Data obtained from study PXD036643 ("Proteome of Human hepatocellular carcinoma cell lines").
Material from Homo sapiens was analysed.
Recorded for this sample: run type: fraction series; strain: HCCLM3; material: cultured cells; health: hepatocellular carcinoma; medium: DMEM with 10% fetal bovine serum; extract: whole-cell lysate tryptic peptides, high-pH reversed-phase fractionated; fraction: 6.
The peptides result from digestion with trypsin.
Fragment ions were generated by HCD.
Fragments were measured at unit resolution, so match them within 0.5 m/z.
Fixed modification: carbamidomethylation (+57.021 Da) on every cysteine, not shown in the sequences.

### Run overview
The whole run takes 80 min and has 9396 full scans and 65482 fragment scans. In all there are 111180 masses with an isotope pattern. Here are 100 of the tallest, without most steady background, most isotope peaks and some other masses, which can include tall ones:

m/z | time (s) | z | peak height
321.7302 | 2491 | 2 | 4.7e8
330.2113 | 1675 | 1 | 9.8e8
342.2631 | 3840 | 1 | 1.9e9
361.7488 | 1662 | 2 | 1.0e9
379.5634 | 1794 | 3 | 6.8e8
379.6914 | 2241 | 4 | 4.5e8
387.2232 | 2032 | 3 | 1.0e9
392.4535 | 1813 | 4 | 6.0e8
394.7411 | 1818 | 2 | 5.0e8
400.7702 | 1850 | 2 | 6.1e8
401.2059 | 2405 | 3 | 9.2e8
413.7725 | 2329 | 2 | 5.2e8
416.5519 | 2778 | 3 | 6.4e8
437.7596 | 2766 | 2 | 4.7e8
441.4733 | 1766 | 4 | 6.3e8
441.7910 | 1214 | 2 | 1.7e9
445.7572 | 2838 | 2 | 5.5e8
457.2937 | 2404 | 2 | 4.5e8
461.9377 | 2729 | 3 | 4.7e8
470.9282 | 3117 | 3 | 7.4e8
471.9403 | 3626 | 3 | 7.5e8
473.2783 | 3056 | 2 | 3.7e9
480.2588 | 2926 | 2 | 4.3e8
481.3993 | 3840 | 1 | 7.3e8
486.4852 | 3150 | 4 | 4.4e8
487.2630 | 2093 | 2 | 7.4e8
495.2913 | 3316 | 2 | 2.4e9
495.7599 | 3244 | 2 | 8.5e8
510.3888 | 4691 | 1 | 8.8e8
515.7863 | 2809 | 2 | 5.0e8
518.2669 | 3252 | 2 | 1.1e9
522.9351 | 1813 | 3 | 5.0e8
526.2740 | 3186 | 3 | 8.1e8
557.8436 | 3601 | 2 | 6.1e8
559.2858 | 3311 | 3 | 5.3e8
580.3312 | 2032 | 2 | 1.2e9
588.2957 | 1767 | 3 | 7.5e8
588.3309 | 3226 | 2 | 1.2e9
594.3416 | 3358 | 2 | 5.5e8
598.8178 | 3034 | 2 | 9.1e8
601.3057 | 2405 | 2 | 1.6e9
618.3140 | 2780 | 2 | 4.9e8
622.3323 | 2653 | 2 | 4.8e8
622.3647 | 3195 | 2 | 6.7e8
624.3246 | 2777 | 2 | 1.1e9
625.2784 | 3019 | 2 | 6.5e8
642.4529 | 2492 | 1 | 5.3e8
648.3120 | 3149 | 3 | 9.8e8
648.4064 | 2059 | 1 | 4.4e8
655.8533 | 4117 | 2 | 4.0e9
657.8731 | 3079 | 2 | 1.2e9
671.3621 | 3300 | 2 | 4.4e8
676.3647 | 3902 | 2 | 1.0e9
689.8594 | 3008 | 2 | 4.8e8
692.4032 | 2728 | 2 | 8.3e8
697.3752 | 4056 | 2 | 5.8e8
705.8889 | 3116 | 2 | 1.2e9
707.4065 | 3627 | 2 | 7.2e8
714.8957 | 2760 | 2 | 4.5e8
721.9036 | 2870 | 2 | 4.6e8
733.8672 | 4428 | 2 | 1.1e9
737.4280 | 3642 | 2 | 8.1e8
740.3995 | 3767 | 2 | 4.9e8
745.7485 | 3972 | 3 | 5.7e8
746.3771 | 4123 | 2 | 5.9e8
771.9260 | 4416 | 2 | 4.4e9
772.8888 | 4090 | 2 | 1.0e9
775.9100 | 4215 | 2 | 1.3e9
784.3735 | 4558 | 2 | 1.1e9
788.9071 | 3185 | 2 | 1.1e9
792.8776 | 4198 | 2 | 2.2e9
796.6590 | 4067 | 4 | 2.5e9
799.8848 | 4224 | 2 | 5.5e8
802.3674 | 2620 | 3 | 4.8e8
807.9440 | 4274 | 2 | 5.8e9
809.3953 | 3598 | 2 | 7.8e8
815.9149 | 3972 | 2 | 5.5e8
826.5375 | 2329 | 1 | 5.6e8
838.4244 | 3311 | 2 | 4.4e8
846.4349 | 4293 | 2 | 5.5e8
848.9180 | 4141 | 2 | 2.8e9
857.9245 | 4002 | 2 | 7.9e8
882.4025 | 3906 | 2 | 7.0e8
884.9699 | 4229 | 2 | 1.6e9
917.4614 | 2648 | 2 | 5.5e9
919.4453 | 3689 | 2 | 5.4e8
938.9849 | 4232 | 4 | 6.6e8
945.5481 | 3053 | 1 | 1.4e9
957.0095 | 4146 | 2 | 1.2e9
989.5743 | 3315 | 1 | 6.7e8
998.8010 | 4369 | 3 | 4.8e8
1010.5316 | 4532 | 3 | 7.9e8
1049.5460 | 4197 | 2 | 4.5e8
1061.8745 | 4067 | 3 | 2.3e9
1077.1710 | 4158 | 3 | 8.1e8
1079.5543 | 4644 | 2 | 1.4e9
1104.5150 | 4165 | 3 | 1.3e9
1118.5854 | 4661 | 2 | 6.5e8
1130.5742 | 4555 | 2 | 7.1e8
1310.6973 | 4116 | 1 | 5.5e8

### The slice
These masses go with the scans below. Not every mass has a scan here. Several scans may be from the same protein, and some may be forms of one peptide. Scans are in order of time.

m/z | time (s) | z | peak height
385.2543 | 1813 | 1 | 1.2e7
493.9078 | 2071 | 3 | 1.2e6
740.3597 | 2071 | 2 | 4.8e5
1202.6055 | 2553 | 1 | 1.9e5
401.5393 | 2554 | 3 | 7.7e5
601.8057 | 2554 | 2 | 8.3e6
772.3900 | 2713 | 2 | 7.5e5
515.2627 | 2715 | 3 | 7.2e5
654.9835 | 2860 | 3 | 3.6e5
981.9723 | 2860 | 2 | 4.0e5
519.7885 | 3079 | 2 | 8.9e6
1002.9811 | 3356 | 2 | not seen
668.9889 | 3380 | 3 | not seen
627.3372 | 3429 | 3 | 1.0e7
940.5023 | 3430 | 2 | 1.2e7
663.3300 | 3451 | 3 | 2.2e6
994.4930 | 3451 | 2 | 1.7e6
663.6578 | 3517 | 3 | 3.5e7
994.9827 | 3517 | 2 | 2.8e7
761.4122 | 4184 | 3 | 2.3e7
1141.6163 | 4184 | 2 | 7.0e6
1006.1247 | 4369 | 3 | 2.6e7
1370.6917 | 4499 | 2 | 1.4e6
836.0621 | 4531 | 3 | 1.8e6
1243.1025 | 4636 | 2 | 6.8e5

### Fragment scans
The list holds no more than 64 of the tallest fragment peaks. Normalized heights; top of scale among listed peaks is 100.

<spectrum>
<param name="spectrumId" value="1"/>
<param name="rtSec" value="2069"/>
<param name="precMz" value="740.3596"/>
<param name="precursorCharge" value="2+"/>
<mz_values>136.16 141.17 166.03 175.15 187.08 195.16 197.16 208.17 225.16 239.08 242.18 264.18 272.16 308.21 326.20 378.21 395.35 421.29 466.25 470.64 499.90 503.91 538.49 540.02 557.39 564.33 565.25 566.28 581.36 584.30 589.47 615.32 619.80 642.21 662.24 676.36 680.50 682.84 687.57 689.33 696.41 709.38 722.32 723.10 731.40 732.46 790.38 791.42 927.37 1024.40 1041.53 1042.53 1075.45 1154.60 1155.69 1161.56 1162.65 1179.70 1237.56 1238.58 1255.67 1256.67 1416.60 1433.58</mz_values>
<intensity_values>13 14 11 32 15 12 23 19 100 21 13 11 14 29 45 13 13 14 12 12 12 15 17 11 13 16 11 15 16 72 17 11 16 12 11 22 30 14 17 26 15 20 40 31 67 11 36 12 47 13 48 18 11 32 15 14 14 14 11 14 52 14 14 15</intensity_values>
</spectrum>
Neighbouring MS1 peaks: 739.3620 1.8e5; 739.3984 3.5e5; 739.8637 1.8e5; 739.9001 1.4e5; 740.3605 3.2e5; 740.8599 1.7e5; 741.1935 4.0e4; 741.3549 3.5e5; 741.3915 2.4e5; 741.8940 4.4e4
ID: SHTLNHTFFYGR
Match confidence: 99%
Matched peaks:
136.16 → immonium Y
175.15 → y1
197.16 → a2
225.16 → b2
308.21 → b3-H2O
326.20 → b3
378.21 → y3-NH3
395.35 → y3
421.29 → b4-H2O
689.33 → y5
731.40 → prec-H2O²⁺
790.38 → y6
927.37 → y7
1041.53 → y8
1042.53 → y8 M+1
1154.60 → y9
1155.69 → y9 M+1
1238.58 → y10-NH3
1255.67 → y10
1256.67 → y10 M+1

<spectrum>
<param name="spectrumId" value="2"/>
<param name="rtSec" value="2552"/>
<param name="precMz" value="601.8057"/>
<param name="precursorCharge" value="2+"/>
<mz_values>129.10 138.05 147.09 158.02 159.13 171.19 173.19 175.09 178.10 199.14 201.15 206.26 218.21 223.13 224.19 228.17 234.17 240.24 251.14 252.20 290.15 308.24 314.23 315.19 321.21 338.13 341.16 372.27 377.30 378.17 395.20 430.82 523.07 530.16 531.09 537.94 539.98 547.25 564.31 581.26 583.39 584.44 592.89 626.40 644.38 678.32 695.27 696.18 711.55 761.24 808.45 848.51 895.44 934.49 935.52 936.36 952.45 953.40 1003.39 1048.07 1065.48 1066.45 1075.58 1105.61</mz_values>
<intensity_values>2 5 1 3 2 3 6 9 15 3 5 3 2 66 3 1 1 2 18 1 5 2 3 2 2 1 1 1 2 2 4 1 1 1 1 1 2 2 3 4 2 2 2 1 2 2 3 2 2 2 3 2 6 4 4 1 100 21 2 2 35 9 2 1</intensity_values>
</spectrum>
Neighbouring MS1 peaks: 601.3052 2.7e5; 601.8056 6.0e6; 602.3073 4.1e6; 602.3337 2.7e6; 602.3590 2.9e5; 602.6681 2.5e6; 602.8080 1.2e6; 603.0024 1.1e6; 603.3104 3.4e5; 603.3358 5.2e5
ID: HIGSLNWGYR
Match confidence: 99%
Matched peaks:
158.02 → y1-NH3
175.09 → y1
223.13 → a2
251.14 → b2
290.15 → b3-H2O
564.31 → y4-NH3
581.26 → y4
592.89 → prec-H2O²⁺
678.32 → y5-NH3
695.27 → y5
696.18 → y5 M+1
895.44 → y7
934.49 → y8-H2O
952.45 → y8
953.40 → y8 M+1
1065.48 → y9
1066.45 → y9 M+1

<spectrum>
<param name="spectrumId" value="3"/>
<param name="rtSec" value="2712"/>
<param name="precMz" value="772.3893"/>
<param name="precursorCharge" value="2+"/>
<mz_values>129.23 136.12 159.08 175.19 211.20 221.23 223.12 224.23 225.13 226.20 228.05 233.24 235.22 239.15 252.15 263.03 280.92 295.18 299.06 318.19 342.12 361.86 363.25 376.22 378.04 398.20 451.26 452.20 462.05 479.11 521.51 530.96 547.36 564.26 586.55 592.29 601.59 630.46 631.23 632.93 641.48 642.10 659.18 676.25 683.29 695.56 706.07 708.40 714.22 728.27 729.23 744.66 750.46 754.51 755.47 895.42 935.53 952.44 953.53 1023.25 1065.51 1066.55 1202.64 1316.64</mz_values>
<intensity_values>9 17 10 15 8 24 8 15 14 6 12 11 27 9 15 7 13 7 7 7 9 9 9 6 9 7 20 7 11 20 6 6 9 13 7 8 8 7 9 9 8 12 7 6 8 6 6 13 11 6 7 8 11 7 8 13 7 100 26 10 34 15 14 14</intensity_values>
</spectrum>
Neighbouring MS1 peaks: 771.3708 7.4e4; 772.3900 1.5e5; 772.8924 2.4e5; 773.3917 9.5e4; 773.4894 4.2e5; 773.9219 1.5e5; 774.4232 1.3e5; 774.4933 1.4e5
Against scan 2, this peptide measures about 341.17 Da heavier. Recurring here: that scan's y1, y7, y8 and y9. Moved by the same mass: scan 2's b2 to 592.29 (b5 here).
ID: VQNHIGSLNWGYR
Match confidence: 99%
Matched peaks:
136.12 → immonium Y
159.08 → immonium W
175.19 → y1
211.20 → b2-NH3
228.05 → b2
342.12 → b3
451.26 → a4
462.05 → b4-NH3
479.11 → b4
564.26 → a5 or y4-NH3
592.29 → b5
631.23 → b6-H2O
708.40 → a7
895.42 → y7
952.44 → y8
953.53 → y8 M+1
1065.51 → y9
1066.55 → y9 M+1
1202.64 → y10
1316.64 → y11

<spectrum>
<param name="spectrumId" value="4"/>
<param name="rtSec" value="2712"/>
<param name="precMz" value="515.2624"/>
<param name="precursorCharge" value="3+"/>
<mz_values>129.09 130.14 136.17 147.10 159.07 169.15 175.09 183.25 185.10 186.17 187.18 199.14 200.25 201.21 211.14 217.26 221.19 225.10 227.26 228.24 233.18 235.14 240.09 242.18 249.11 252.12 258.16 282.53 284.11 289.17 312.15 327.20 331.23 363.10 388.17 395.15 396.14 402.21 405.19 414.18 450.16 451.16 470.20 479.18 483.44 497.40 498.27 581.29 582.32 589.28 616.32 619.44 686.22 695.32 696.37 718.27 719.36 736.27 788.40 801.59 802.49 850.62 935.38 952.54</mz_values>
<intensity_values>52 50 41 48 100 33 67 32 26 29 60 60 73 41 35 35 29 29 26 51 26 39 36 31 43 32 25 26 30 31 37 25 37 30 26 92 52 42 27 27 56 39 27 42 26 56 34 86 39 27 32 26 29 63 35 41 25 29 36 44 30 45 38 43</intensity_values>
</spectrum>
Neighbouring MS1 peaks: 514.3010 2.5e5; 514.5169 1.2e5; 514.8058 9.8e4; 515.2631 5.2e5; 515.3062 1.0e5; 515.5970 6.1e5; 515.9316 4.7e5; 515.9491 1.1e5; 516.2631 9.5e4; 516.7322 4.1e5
The same neutral mass as scan 3, at another charge and at about the same time. Recurring here: scan 3's b4, y1 and y8.
ID: VQNHIGSLNWGYR
Match confidence: 99%
Matched peaks:
136.17 → immonium Y
159.07 → immonium W
175.09 → y1
240.09 → b4²⁺
395.15 → y3
405.19 → y6²⁺
479.18 → b4
581.29 → y4
582.32 → y4 M+1
695.32 → y5
696.37 → y5 M+1
736.27 → b7
952.54 → y8

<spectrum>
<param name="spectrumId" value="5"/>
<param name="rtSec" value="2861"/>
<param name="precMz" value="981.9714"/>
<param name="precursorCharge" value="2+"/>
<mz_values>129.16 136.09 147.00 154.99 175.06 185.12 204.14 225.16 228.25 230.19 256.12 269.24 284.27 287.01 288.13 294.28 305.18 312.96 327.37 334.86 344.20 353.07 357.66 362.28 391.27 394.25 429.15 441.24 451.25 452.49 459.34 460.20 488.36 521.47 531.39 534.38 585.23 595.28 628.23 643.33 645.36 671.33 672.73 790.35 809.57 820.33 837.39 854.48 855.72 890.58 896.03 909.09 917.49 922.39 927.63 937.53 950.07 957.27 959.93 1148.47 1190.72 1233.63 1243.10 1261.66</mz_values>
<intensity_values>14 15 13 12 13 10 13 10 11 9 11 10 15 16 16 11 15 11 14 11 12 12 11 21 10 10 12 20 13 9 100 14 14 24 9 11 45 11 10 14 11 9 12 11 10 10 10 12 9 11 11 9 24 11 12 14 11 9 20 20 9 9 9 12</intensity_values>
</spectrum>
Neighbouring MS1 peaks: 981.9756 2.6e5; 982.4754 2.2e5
ID: LLDHTGGCMYISGVPGTGK
Match confidence: 90%
Matched peaks:
129.16 → y1-H2O
136.09 → immonium Y
147.00 → y1
204.14 → y2
305.18 → y3
344.20 → y4-H2O
362.28 → y4
441.24 → y5-H2O
451.25 → a4
459.34 → y5
460.20 → y5 M+1
854.48 → b8
1148.47 → b10
1261.66 → b11

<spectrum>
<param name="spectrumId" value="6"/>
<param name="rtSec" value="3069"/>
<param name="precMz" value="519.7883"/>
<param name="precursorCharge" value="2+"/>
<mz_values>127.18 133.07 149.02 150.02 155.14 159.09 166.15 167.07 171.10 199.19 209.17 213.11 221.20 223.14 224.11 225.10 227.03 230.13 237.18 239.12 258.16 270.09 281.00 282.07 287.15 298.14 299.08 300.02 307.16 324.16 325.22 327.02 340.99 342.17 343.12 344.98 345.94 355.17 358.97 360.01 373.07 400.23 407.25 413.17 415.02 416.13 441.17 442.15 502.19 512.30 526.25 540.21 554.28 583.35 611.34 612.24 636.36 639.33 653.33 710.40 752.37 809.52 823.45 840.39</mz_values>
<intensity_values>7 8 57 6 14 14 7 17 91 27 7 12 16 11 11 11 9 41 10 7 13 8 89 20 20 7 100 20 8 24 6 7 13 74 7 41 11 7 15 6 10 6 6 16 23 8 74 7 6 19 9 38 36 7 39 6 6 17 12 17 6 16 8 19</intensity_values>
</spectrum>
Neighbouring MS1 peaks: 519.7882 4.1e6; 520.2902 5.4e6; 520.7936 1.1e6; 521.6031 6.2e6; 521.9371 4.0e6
ID: VVGFHVLGPN
Match confidence: 99%
Matched peaks:
133.07 → y1
171.10 → a2
199.19 → b2
213.11 → y2-NH3
230.13 → y2
239.12 → b3-NH3
270.09 → y3-NH3
287.15 → y3
400.23 → y4
512.30 → a5
540.21 → b5
636.36 → y6
639.33 → b6
752.37 → b7
809.52 → b8
823.45 → y8-NH3
840.39 → y8

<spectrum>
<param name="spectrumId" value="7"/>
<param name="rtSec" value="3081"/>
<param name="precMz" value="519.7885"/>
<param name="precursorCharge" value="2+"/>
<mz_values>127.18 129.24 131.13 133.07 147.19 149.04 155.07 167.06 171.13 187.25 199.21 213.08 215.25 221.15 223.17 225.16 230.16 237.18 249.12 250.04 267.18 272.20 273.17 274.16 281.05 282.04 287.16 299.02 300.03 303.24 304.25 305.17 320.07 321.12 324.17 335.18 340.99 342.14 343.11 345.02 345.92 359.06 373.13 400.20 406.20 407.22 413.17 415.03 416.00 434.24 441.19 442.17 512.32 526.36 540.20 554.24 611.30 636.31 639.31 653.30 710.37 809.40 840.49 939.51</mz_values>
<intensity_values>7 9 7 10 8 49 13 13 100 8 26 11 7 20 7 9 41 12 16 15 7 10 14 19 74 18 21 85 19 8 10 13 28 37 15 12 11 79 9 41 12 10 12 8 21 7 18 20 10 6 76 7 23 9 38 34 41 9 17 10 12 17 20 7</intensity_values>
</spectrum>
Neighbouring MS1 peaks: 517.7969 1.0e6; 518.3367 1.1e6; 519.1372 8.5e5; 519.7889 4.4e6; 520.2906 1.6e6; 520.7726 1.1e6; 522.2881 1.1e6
Same precursor as scan 6 and at about the same time. The peaks in common include that scan's b6, b8, y1, y2, y3, y4, y6 and y8.
ID: VVGFHVLGPN
Match confidence: 99%
Matched peaks:
133.07 → y1
171.13 → a2
199.21 → b2
213.08 → y2-NH3
230.16 → y2
287.16 → y3
400.20 → y4
512.32 → a5
540.20 → b5
636.31 → y6
639.31 → b6
809.40 → b8
840.49 → y8
939.51 → y9

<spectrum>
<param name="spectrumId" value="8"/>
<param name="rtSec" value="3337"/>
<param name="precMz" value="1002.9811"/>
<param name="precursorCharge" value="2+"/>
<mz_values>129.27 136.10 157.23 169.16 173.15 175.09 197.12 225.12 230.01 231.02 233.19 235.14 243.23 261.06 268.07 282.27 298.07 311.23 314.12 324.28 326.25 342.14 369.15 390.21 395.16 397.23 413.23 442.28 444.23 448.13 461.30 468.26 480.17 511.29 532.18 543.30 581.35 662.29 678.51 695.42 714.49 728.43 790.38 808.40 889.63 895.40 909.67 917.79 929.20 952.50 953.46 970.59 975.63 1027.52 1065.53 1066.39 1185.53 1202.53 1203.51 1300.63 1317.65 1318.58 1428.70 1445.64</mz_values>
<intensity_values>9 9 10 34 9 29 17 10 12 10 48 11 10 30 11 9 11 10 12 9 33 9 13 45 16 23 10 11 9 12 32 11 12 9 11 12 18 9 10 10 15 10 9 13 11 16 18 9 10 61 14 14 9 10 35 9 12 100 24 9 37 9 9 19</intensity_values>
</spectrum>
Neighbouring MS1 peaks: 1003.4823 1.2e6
Relative to scan 4, the neutral mass is about 461.18 Da heavier. The peaks in common include scan 4's y1, y3, y4, y5 and y8.
ID: M[Oxidation]IEAVQN[Deamidated]HIGSLNWGYR
Match confidence: 95%
Matched peaks:
136.10 → immonium Y
175.09 → y1
233.19 → a2
261.06 → b2
390.21 → b3
395.16 → y3
461.30 → b4
532.18 → a5
581.35 → y4
695.42 → y5
790.38 → y6-H2O
808.40 → y6
895.40 → y7
952.50 → y8
953.46 → y8 M+1
1065.53 → y9
1066.39 → y9 M+1
1185.53 → y10-NH3
1202.53 → y10
1203.51 → y10 M+1
1300.63 → y11-NH3
1317.65 → y11
1318.58 → y11 M+1
1445.64 → y12

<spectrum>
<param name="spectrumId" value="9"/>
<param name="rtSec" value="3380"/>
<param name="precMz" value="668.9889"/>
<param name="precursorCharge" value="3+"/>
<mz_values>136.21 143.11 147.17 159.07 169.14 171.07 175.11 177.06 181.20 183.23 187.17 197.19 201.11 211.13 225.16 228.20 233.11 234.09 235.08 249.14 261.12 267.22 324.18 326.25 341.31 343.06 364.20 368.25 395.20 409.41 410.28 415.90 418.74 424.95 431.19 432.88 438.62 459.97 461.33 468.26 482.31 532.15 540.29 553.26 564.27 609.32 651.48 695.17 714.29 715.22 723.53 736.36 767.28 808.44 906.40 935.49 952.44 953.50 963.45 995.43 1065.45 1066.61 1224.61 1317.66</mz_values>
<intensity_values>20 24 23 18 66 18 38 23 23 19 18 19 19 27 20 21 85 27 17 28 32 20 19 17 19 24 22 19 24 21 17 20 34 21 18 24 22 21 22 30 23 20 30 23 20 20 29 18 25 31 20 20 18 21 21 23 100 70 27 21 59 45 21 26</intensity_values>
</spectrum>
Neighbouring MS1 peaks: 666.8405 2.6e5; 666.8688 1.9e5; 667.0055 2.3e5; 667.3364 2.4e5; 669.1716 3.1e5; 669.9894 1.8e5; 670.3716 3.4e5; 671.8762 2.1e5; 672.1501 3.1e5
The same neutral mass as scan 8, at another charge. Recurring here: that scan's b2, b4, y1, y3, y6, y8, y9 and y11.
ID: M[Oxidation]IEAVQN[Deamidated]HIGSLNWGYR
Match confidence: 70%
Other contenders: M[Oxidation]IEAVQ[Deamidated]NHIGSLNWGYR (confidence 10%)
Same sequence; the site is what is uncertain.
Matched peaks for the leading candidate:
136.21 → immonium Y
159.07 → immonium W
175.11 → y1
233.11 → a2
261.12 → b2
395.20 → y3
461.33 → b4
564.27 → y4-NH3
723.53 → y12²⁺
808.44 → y6
952.44 → y8
953.50 → y8 M+1
1065.45 → y9
1066.61 → y9 M+1
1317.66 → y11

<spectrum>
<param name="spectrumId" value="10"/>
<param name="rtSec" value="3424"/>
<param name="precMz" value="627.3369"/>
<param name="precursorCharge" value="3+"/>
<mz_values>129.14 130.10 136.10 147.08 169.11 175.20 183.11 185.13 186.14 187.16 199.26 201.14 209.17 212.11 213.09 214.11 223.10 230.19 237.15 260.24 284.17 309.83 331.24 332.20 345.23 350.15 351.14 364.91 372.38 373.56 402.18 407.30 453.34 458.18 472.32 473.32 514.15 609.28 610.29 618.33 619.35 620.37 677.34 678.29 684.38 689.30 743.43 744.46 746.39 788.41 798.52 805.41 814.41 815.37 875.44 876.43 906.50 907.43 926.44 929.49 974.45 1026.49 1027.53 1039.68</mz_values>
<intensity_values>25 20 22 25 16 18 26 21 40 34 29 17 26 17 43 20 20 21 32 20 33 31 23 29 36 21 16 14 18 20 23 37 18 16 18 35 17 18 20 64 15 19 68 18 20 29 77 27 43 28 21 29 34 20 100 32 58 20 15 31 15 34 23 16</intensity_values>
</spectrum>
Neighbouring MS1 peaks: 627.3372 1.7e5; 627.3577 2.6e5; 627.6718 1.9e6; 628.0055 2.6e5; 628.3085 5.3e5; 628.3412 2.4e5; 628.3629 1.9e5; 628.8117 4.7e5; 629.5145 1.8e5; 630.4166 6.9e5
ID: HVLGPNAGEVTQGFAAALK
Match confidence: 99%
Matched peaks:
129.14 → y1-H2O
147.08 → y1
209.17 → a2
237.15 → b2
260.24 → y2
309.83 → b6²⁺
331.24 → y3
332.20 → b3-H2O
345.23 → b7²⁺
350.15 → b3
402.18 → y4
407.30 → b4
473.32 → y5
618.33 → b6
619.35 → b6 M+1
620.37 → y6
677.34 → y7
678.29 → y7 M+1
689.30 → b7 or y14²⁺
746.39 → b8
788.41 → y8-NH3
805.41 → y8
875.44 → b9
876.43 → b9 M+1
906.50 → y9
907.43 → y9 M+1
974.45 → b10

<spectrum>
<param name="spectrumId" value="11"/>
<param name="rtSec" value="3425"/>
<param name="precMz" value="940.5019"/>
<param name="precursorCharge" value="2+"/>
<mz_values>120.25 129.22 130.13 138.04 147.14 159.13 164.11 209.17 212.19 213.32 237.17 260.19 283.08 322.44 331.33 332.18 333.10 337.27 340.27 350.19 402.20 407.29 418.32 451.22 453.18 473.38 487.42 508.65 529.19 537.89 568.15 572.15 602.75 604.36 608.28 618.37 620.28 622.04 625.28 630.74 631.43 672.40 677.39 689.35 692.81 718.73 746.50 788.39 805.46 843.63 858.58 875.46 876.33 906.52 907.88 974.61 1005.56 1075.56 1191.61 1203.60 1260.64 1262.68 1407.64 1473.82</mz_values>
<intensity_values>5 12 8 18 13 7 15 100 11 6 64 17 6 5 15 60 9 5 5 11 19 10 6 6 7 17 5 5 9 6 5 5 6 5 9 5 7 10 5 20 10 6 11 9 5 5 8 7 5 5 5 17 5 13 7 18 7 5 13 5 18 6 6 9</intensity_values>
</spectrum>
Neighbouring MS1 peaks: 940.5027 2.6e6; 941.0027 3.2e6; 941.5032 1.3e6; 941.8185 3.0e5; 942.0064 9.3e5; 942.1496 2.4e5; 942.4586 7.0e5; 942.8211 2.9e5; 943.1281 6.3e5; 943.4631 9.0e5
Same neutral mass as scan 10, in a different charge state and at about the same time. The peaks in common include that scan's y2, y3, y4, y5, y6, y7, y8 and y9.
ID: HVLGPNAGEVTQGFAAALK
Match confidence: 99%
Matched peaks:
147.14 → y1
209.17 → a2
237.17 → b2
260.19 → y2
331.33 → y3
332.18 → b3-H2O
350.19 → b3
402.20 → y4
407.29 → b4
473.38 → y5
618.37 → b6
620.28 → y6
630.74 → b13²⁺
672.40 → b7-NH3
677.39 → y7
689.35 → b7
746.50 → b8
788.39 → y8-NH3
805.46 → y8
875.46 → b9
876.33 → b9 M+1
906.52 → y9
974.61 → b10
1005.56 → y10
1075.56 → b11
1191.61 → y12
1203.60 → b12
1260.64 → b13
1262.68 → y13
1407.64 → b14
1473.82 → y15

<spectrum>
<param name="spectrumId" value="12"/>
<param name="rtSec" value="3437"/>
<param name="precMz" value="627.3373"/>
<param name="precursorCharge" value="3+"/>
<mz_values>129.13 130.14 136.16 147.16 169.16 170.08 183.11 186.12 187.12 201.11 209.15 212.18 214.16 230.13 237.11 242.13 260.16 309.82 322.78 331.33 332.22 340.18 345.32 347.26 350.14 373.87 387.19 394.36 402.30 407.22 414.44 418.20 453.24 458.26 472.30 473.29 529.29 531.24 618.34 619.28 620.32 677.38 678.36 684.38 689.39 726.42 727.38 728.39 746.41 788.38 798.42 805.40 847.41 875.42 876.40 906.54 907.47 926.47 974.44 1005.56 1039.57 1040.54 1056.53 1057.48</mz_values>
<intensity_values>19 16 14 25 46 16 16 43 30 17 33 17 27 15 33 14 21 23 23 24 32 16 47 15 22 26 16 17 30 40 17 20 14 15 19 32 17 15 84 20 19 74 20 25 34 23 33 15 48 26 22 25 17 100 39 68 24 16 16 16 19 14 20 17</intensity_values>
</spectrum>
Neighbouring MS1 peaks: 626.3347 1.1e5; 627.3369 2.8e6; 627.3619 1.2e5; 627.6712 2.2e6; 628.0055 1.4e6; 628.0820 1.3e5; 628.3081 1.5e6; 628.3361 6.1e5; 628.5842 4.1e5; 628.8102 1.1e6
Same neutral mass as scan 11, at another charge and at about the same time. Recurring here: scan 11's y2, y3, y4, y5, y7, y8, y9 and y10.
ID: HVLGPNAGEVTQGFAAALK
Match confidence: 99%
Matched peaks:
129.13 → y1-H2O
147.16 → y1
209.15 → a2
237.11 → b2
260.16 → y2
309.82 → b6²⁺
331.33 → y3
332.22 → b3-H2O
345.32 → b7²⁺
350.14 → b3
373.87 → b8²⁺
402.30 → y4
407.22 → b4
473.29 → y5
529.29 → b11-H2O²⁺
618.34 → b6
619.28 → b6 M+1
677.38 → y7
678.36 → y7 M+1
689.39 → b7
746.41 → b8
805.40 → y8
875.42 → b9
876.40 → b9 M+1
906.54 → y9
907.47 → y9 M+1
974.44 → b10
1005.56 → y10

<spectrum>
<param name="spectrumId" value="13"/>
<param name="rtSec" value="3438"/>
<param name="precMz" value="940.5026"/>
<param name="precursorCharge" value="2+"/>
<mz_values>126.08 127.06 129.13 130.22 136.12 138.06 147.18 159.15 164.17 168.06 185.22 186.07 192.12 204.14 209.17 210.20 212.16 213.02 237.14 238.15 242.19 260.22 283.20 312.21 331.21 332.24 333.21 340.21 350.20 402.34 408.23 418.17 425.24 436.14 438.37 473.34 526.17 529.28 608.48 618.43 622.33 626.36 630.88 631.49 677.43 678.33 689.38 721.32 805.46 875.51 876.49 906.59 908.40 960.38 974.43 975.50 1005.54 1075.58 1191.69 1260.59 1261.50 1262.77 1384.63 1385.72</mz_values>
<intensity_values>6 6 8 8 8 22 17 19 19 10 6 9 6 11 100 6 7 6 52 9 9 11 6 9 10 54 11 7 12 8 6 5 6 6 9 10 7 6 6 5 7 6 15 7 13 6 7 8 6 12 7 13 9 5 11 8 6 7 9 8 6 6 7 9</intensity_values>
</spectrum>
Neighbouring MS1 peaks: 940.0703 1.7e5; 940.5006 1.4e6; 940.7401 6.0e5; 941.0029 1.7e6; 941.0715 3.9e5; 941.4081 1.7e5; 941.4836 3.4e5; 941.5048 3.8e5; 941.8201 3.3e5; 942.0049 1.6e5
Same neutral mass as scan 12, in a different charge state and at about the same time. Recurring here: scan 12's y2, y3, y4, y5, y7, y8, y9 and y10.
ID: HVLGPNAGEVTQGFAAALK
Match confidence: 99%
Matched peaks:
129.13 → y1-H2O
147.18 → y1
209.17 → a2
237.14 → b2
242.19 → y2-H2O
260.22 → y2
331.21 → y3
332.24 → b3-H2O
350.20 → b3
402.34 → y4
438.37 → b9²⁺
473.34 → y5
618.43 → b6
630.88 → b13²⁺
677.43 → y7
678.33 → y7 M+1
689.38 → b7
805.46 → y8
875.51 → b9
876.49 → b9 M+1
906.59 → y9
974.43 → b10
975.50 → b10 M+1
1005.54 → y10
1075.58 → b11
1191.69 → y12
1260.59 → b13
1261.50 → b13 M+1
1262.77 → y13

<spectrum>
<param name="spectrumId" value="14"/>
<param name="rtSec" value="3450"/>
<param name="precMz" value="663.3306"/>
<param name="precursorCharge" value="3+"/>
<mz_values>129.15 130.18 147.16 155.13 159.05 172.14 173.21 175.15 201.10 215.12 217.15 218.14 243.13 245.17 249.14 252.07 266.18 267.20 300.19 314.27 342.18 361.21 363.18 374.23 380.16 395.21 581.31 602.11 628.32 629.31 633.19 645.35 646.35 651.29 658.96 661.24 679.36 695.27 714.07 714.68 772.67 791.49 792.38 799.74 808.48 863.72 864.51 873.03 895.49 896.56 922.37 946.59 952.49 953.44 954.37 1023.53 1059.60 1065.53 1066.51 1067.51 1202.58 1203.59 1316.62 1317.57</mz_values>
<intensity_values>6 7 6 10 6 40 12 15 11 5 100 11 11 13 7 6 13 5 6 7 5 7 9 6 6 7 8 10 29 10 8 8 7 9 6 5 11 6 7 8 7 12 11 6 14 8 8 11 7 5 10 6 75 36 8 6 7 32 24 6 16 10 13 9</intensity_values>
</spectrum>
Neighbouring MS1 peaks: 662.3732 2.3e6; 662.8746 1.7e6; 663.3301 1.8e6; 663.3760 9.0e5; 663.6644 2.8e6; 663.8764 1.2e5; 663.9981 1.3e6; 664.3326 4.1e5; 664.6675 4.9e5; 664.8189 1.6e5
Against scan 4, this peptide measures about 444.20 Da heavier. The peaks in common include scan 4's y1, y3, y4, y5 and y8.
ID: MIEAVQNHIGSLNWGYR
Match confidence: 99%
Matched peaks:
159.05 → immonium W
175.15 → y1
217.15 → a2
245.17 → b2
374.23 → b3
395.21 → y3
581.31 → y4
602.11 → y10²⁺
658.96 → y11²⁺
695.27 → y5
714.07 → y12-H2O²⁺
772.67 → y13²⁺
791.49 → y6-NH3
808.48 → y6
895.49 → y7
896.56 → y7 M+1
952.49 → y8
953.44 → y8 M+1
1065.53 → y9
1066.51 → y9 M+1
1202.58 → y10
1203.59 → y10 M+1
1316.62 → y11
1317.57 → y11 M+1

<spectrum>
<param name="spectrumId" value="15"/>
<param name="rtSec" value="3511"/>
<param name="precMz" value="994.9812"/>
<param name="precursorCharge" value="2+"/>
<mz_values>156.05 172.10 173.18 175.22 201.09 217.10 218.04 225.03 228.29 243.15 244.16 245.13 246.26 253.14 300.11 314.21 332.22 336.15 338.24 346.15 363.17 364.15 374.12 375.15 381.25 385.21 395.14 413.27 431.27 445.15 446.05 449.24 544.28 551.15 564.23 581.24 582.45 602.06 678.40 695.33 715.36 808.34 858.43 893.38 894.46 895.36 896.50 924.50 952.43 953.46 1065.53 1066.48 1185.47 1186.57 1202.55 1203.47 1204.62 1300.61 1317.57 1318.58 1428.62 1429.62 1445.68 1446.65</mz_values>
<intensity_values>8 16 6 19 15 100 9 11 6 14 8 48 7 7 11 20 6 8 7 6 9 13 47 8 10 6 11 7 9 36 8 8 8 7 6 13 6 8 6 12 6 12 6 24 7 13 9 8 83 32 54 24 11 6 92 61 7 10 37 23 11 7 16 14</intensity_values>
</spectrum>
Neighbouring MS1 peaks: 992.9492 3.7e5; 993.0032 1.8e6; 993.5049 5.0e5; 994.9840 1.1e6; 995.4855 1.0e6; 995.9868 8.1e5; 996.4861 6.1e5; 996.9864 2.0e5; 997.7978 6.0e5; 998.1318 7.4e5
Relative to scan 14, this peptide measures about 0.98 Da heavier. Recurring here: scan 14's y4, y5, y6, y7, y8, y9, y10 and y10²⁺.
ID: MIEAVQN[Deamidated]HIGSLNWGYR
Match confidence: 95%
Matched peaks:
175.22 → y1
217.10 → a2
245.13 → b2
338.24 → y2
346.15 → a3
374.12 → b3
375.15 → b3 M+1
395.14 → y3
445.15 → b4
446.05 → b4 M+1
544.28 → b5
564.23 → y4-NH3
581.24 → y4
602.06 → y10²⁺
678.40 → y5-NH3
695.33 → y5
808.34 → y6
895.36 → y7
896.50 → y7 M+1
924.50 → b8
952.43 → y8
953.46 → y8 M+1
1065.53 → y9
1066.48 → y9 M+1
1185.47 → y10-NH3
1186.57 → y10-NH3 M+1
1202.55 → y10
1203.47 → y10 M+1
1300.61 → y11-NH3
1317.57 → y11
1318.58 → y11 M+1
1428.62 → y12-NH3
1429.62 → y12-NH3 M+1
1445.68 → y12
1446.65 → y12 M+1

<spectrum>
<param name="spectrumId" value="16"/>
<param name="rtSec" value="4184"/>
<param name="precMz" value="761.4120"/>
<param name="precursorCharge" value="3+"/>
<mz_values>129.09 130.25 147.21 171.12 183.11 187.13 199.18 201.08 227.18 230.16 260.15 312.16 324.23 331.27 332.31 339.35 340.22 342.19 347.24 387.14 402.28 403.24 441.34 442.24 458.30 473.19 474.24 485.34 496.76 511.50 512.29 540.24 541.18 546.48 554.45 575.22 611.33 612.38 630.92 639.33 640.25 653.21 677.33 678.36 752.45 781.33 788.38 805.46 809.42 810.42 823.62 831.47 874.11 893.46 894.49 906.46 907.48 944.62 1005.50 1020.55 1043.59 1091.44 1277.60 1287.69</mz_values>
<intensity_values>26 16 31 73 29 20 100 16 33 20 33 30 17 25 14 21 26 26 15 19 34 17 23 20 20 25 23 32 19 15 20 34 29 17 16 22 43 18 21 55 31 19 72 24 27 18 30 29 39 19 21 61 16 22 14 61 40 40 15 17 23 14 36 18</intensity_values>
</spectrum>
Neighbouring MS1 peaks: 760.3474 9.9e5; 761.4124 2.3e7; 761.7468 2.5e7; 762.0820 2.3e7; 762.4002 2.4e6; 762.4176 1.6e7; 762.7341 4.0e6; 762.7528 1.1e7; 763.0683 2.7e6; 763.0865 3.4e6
Compared with scan 13, this peptide measures about 402.22 Da heavier. The peaks in common include scan 13's y1, y2, y3, y4, y5, y7, y8 and y10. Moved by the same mass: scan 13's b3 to 752.45 (b7 here), b6 to 1020.55 (b10 here), b9 to 1277.60 (b13 here).
ID: VVGFHVLGPNAGEVTQGFAAALK
Match confidence: 99%
Matched peaks:
129.09 → y1-H2O
147.21 → y1
171.12 → a2
199.18 → b2
260.15 → y2
331.27 → y3
339.35 → y7²⁺
402.28 → y4
473.19 → y5
512.29 → a5
540.24 → b5
546.48 → b11²⁺
575.22 → b12²⁺
611.33 → a6
639.33 → b6 or b13²⁺
677.33 → y7
678.36 → y7 M+1
752.45 → b7
788.38 → y8-NH3
805.46 → y8
809.42 → b8
810.42 → b8 M+1
906.46 → y9 or b9
1005.50 → y10
1020.55 → b10
1277.60 → b13

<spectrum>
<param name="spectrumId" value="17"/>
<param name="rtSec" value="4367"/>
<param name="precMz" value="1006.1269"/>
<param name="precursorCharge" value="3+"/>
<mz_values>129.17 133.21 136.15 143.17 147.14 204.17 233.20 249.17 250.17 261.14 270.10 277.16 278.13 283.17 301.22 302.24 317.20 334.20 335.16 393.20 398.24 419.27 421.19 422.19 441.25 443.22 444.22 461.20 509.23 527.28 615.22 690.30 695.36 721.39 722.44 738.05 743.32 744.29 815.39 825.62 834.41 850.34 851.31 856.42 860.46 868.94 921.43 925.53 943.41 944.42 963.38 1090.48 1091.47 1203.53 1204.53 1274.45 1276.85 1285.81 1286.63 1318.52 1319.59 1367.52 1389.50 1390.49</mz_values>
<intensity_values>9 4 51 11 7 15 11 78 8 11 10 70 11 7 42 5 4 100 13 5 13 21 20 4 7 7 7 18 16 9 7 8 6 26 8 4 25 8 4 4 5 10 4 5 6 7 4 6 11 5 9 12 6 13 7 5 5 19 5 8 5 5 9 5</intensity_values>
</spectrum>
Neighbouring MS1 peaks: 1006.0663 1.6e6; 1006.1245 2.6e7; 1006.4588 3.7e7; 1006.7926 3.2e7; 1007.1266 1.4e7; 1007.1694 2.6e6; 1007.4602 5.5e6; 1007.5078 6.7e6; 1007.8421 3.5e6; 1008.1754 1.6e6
ID: no peptide assigned

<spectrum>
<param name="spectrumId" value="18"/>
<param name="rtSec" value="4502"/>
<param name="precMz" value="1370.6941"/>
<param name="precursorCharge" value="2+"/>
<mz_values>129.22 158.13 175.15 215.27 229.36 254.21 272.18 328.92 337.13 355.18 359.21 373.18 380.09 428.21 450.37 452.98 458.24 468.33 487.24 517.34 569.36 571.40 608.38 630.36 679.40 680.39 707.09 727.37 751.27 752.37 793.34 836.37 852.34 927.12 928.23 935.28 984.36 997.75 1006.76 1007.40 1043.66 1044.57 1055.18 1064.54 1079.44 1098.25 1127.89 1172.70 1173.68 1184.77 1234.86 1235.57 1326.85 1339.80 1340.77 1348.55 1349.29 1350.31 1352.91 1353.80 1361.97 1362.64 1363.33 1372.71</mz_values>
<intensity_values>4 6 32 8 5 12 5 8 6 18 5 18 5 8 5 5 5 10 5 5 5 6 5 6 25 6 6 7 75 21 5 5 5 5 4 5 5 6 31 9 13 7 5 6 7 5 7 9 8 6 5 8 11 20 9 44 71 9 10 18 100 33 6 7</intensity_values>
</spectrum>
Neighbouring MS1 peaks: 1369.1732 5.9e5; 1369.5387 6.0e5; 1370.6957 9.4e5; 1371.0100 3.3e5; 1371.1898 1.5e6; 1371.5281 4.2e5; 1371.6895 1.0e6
ID: GTITIQDTGIGMTQEELVSNLGTIAR plus a sodium ion in place of a proton (+21.982 Da), site not determined
Match confidence: 40%
Matched peaks:
158.13 → y1-NH3
175.15 → y1
254.21 → b3-H2O
272.18 → b3
355.18 → b4-H2O
359.21 → y3
373.18 → b4
458.24 → a5
468.33 → b5-H2O
517.34 → y5
630.36 → y6
727.37 → y7-NH3
751.27 → b7
752.37 → b7 M+1
852.34 → b8
1043.66 → y10
1044.57 → y10 M+1
1079.44 → b11
1172.70 → y11
1173.68 → y11 M+1
1184.77 → y22²⁺
1361.97 → prec-H2O²⁺
1362.64 → prec-NH3²⁺

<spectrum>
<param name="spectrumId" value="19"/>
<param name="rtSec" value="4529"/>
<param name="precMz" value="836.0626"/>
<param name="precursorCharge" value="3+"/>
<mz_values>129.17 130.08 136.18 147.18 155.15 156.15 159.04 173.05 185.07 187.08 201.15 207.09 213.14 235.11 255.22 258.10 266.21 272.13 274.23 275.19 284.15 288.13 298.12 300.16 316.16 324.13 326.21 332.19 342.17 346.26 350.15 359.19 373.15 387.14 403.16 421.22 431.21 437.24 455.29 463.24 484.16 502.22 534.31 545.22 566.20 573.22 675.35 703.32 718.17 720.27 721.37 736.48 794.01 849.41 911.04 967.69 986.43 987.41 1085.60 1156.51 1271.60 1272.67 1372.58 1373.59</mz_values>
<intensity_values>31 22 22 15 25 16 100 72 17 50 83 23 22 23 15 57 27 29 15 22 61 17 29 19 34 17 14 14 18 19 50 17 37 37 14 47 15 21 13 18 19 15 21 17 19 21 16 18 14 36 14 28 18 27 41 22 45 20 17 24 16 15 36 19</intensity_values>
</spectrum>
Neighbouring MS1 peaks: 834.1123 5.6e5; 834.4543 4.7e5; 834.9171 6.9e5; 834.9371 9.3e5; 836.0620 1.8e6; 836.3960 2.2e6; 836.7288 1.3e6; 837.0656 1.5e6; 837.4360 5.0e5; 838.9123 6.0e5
ID: AEGEWLSFDVTDAVHEWLHHK
Match confidence: 99%
Matched peaks:
129.17 → y1-H2O
147.18 → y1
159.04 → immonium W
173.05 → a2
201.15 → b2
258.10 → b3
266.21 → y2-H2O
284.15 → y2
387.14 → b4
403.16 → y3-H2O
421.22 → y3
534.31 → y4
545.22 → a5
573.22 → b5
703.32 → y5-NH3
720.27 → y5
721.37 → y5 M+1
736.48 → y12²⁺
794.01 → y13²⁺
849.41 → y6
911.04 → y15²⁺
967.69 → y16²⁺
986.43 → y7
987.41 → y7 M+1
1085.60 → y8
1156.51 → y9
1271.60 → y10
1272.67 → y10 M+1
1372.58 → y11
1373.59 → y11 M+1

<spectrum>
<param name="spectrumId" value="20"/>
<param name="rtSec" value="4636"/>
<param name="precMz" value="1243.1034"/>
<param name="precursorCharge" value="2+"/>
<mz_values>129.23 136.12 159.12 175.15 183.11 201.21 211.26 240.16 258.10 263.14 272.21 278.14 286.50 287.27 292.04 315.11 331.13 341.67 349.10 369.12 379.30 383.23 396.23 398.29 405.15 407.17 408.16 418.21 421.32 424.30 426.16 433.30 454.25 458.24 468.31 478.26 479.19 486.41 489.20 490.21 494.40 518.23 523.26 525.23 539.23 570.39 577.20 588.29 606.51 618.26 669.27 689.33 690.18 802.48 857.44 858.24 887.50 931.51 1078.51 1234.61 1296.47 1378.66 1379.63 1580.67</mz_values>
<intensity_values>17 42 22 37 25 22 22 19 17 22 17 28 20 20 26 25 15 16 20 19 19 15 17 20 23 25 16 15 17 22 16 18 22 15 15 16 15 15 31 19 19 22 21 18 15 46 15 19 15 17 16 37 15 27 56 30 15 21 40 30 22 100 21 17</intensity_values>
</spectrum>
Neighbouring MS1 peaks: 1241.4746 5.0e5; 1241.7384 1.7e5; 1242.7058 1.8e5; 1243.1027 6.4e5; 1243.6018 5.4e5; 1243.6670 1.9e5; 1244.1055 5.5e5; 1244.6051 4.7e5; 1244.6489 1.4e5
ID: GSLGYQWLSDGSGVFEIAEASGVR
Match confidence: 99%
Matched peaks:
136.12 → immonium Y
159.12 → immonium W
175.15 → y1
240.16 → b3-H2O
258.10 → b3
315.11 → b4
331.13 → y3
418.21 → y4
478.26 → b5
489.20 → y5
588.29 → b6-H2O
618.26 → y6
689.33 → y7
690.18 → y7 M+1
802.48 → y8
887.50 → b8-H2O
931.51 → y9
1078.51 → y10
1234.61 → y12
1378.66 → y14
1379.63 → y14 M+1
1580.67 → y16

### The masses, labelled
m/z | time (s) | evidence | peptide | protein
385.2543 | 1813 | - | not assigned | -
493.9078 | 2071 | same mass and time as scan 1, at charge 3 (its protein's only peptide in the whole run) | SHTLNHTFFYGR | ZFYVE1 (rests on one peptide)
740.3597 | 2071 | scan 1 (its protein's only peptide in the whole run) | SHTLNHTFFYGR | ZFYVE1 (rests on one peptide)
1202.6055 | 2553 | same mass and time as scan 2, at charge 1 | HIGSLNWGYR | TXNRD1
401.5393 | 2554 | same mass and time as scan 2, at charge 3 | HIGSLNWGYR | TXNRD1
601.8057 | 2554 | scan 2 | HIGSLNWGYR | TXNRD1
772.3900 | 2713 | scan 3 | VQNHIGSLNWGYR | TXNRD1
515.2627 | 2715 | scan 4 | VQNHIGSLNWGYR | TXNRD1
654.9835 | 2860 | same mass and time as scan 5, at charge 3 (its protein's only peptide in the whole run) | LLDHTGGCMYISGVPGTGK | ORC1 (rests on one peptide)
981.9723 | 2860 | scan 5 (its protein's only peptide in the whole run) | LLDHTGGCMYISGVPGTGK | ORC1 (rests on one peptide)
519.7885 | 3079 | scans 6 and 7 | VVGFHVLGPN | TXNRD1
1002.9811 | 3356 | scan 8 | M[Oxidation]IEAVQN[Deamidated]HIGSLNWGYR | TXNRD1
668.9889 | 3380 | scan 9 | M[Oxidation]IEAVQN[Deamidated]HIGSLNWGYR (site uncertain) | TXNRD1
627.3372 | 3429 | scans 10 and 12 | HVLGPNAGEVTQGFAAALK | TXNRD1
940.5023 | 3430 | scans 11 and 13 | HVLGPNAGEVTQGFAAALK | TXNRD1
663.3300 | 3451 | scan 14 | MIEAVQNHIGSLNWGYR | TXNRD1
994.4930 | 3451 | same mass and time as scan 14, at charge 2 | MIEAVQNHIGSLNWGYR | TXNRD1
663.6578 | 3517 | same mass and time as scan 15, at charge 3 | MIEAVQN[Deamidated]HIGSLNWGYR | TXNRD1
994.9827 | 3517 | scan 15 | MIEAVQN[Deamidated]HIGSLNWGYR | TXNRD1
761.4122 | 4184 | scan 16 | VVGFHVLGPNAGEVTQGFAAALK | TXNRD1
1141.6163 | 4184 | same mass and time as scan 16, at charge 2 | VVGFHVLGPNAGEVTQGFAAALK | TXNRD1
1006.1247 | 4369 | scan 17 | not assigned | -
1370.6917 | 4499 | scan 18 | GTITIQDTGIGMTQEELVSNLGTIAR and a sodium ion in place of a proton (+21.982 Da), position not fixed by the fragments (only a guess) | TRAP1, if the peptide is right
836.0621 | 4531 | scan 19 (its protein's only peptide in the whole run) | AEGEWLSFDVTDAVHEWLHHK | TGFB2 (rests on one peptide)
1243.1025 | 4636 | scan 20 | GSLGYQWLSDGSGVFEIAEASGVR | TRAP1

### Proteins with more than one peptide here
- Scans 2, 3, 4, 6, 7, 8, 9, 10, 11, 12, 13, 14, 15 and 16: 6 peptides of Thioredoxin reductase 1, cytoplasmic (TXNRD1, Q16881). These scans cover residues 251-267 and 585-607 of its 649 residues.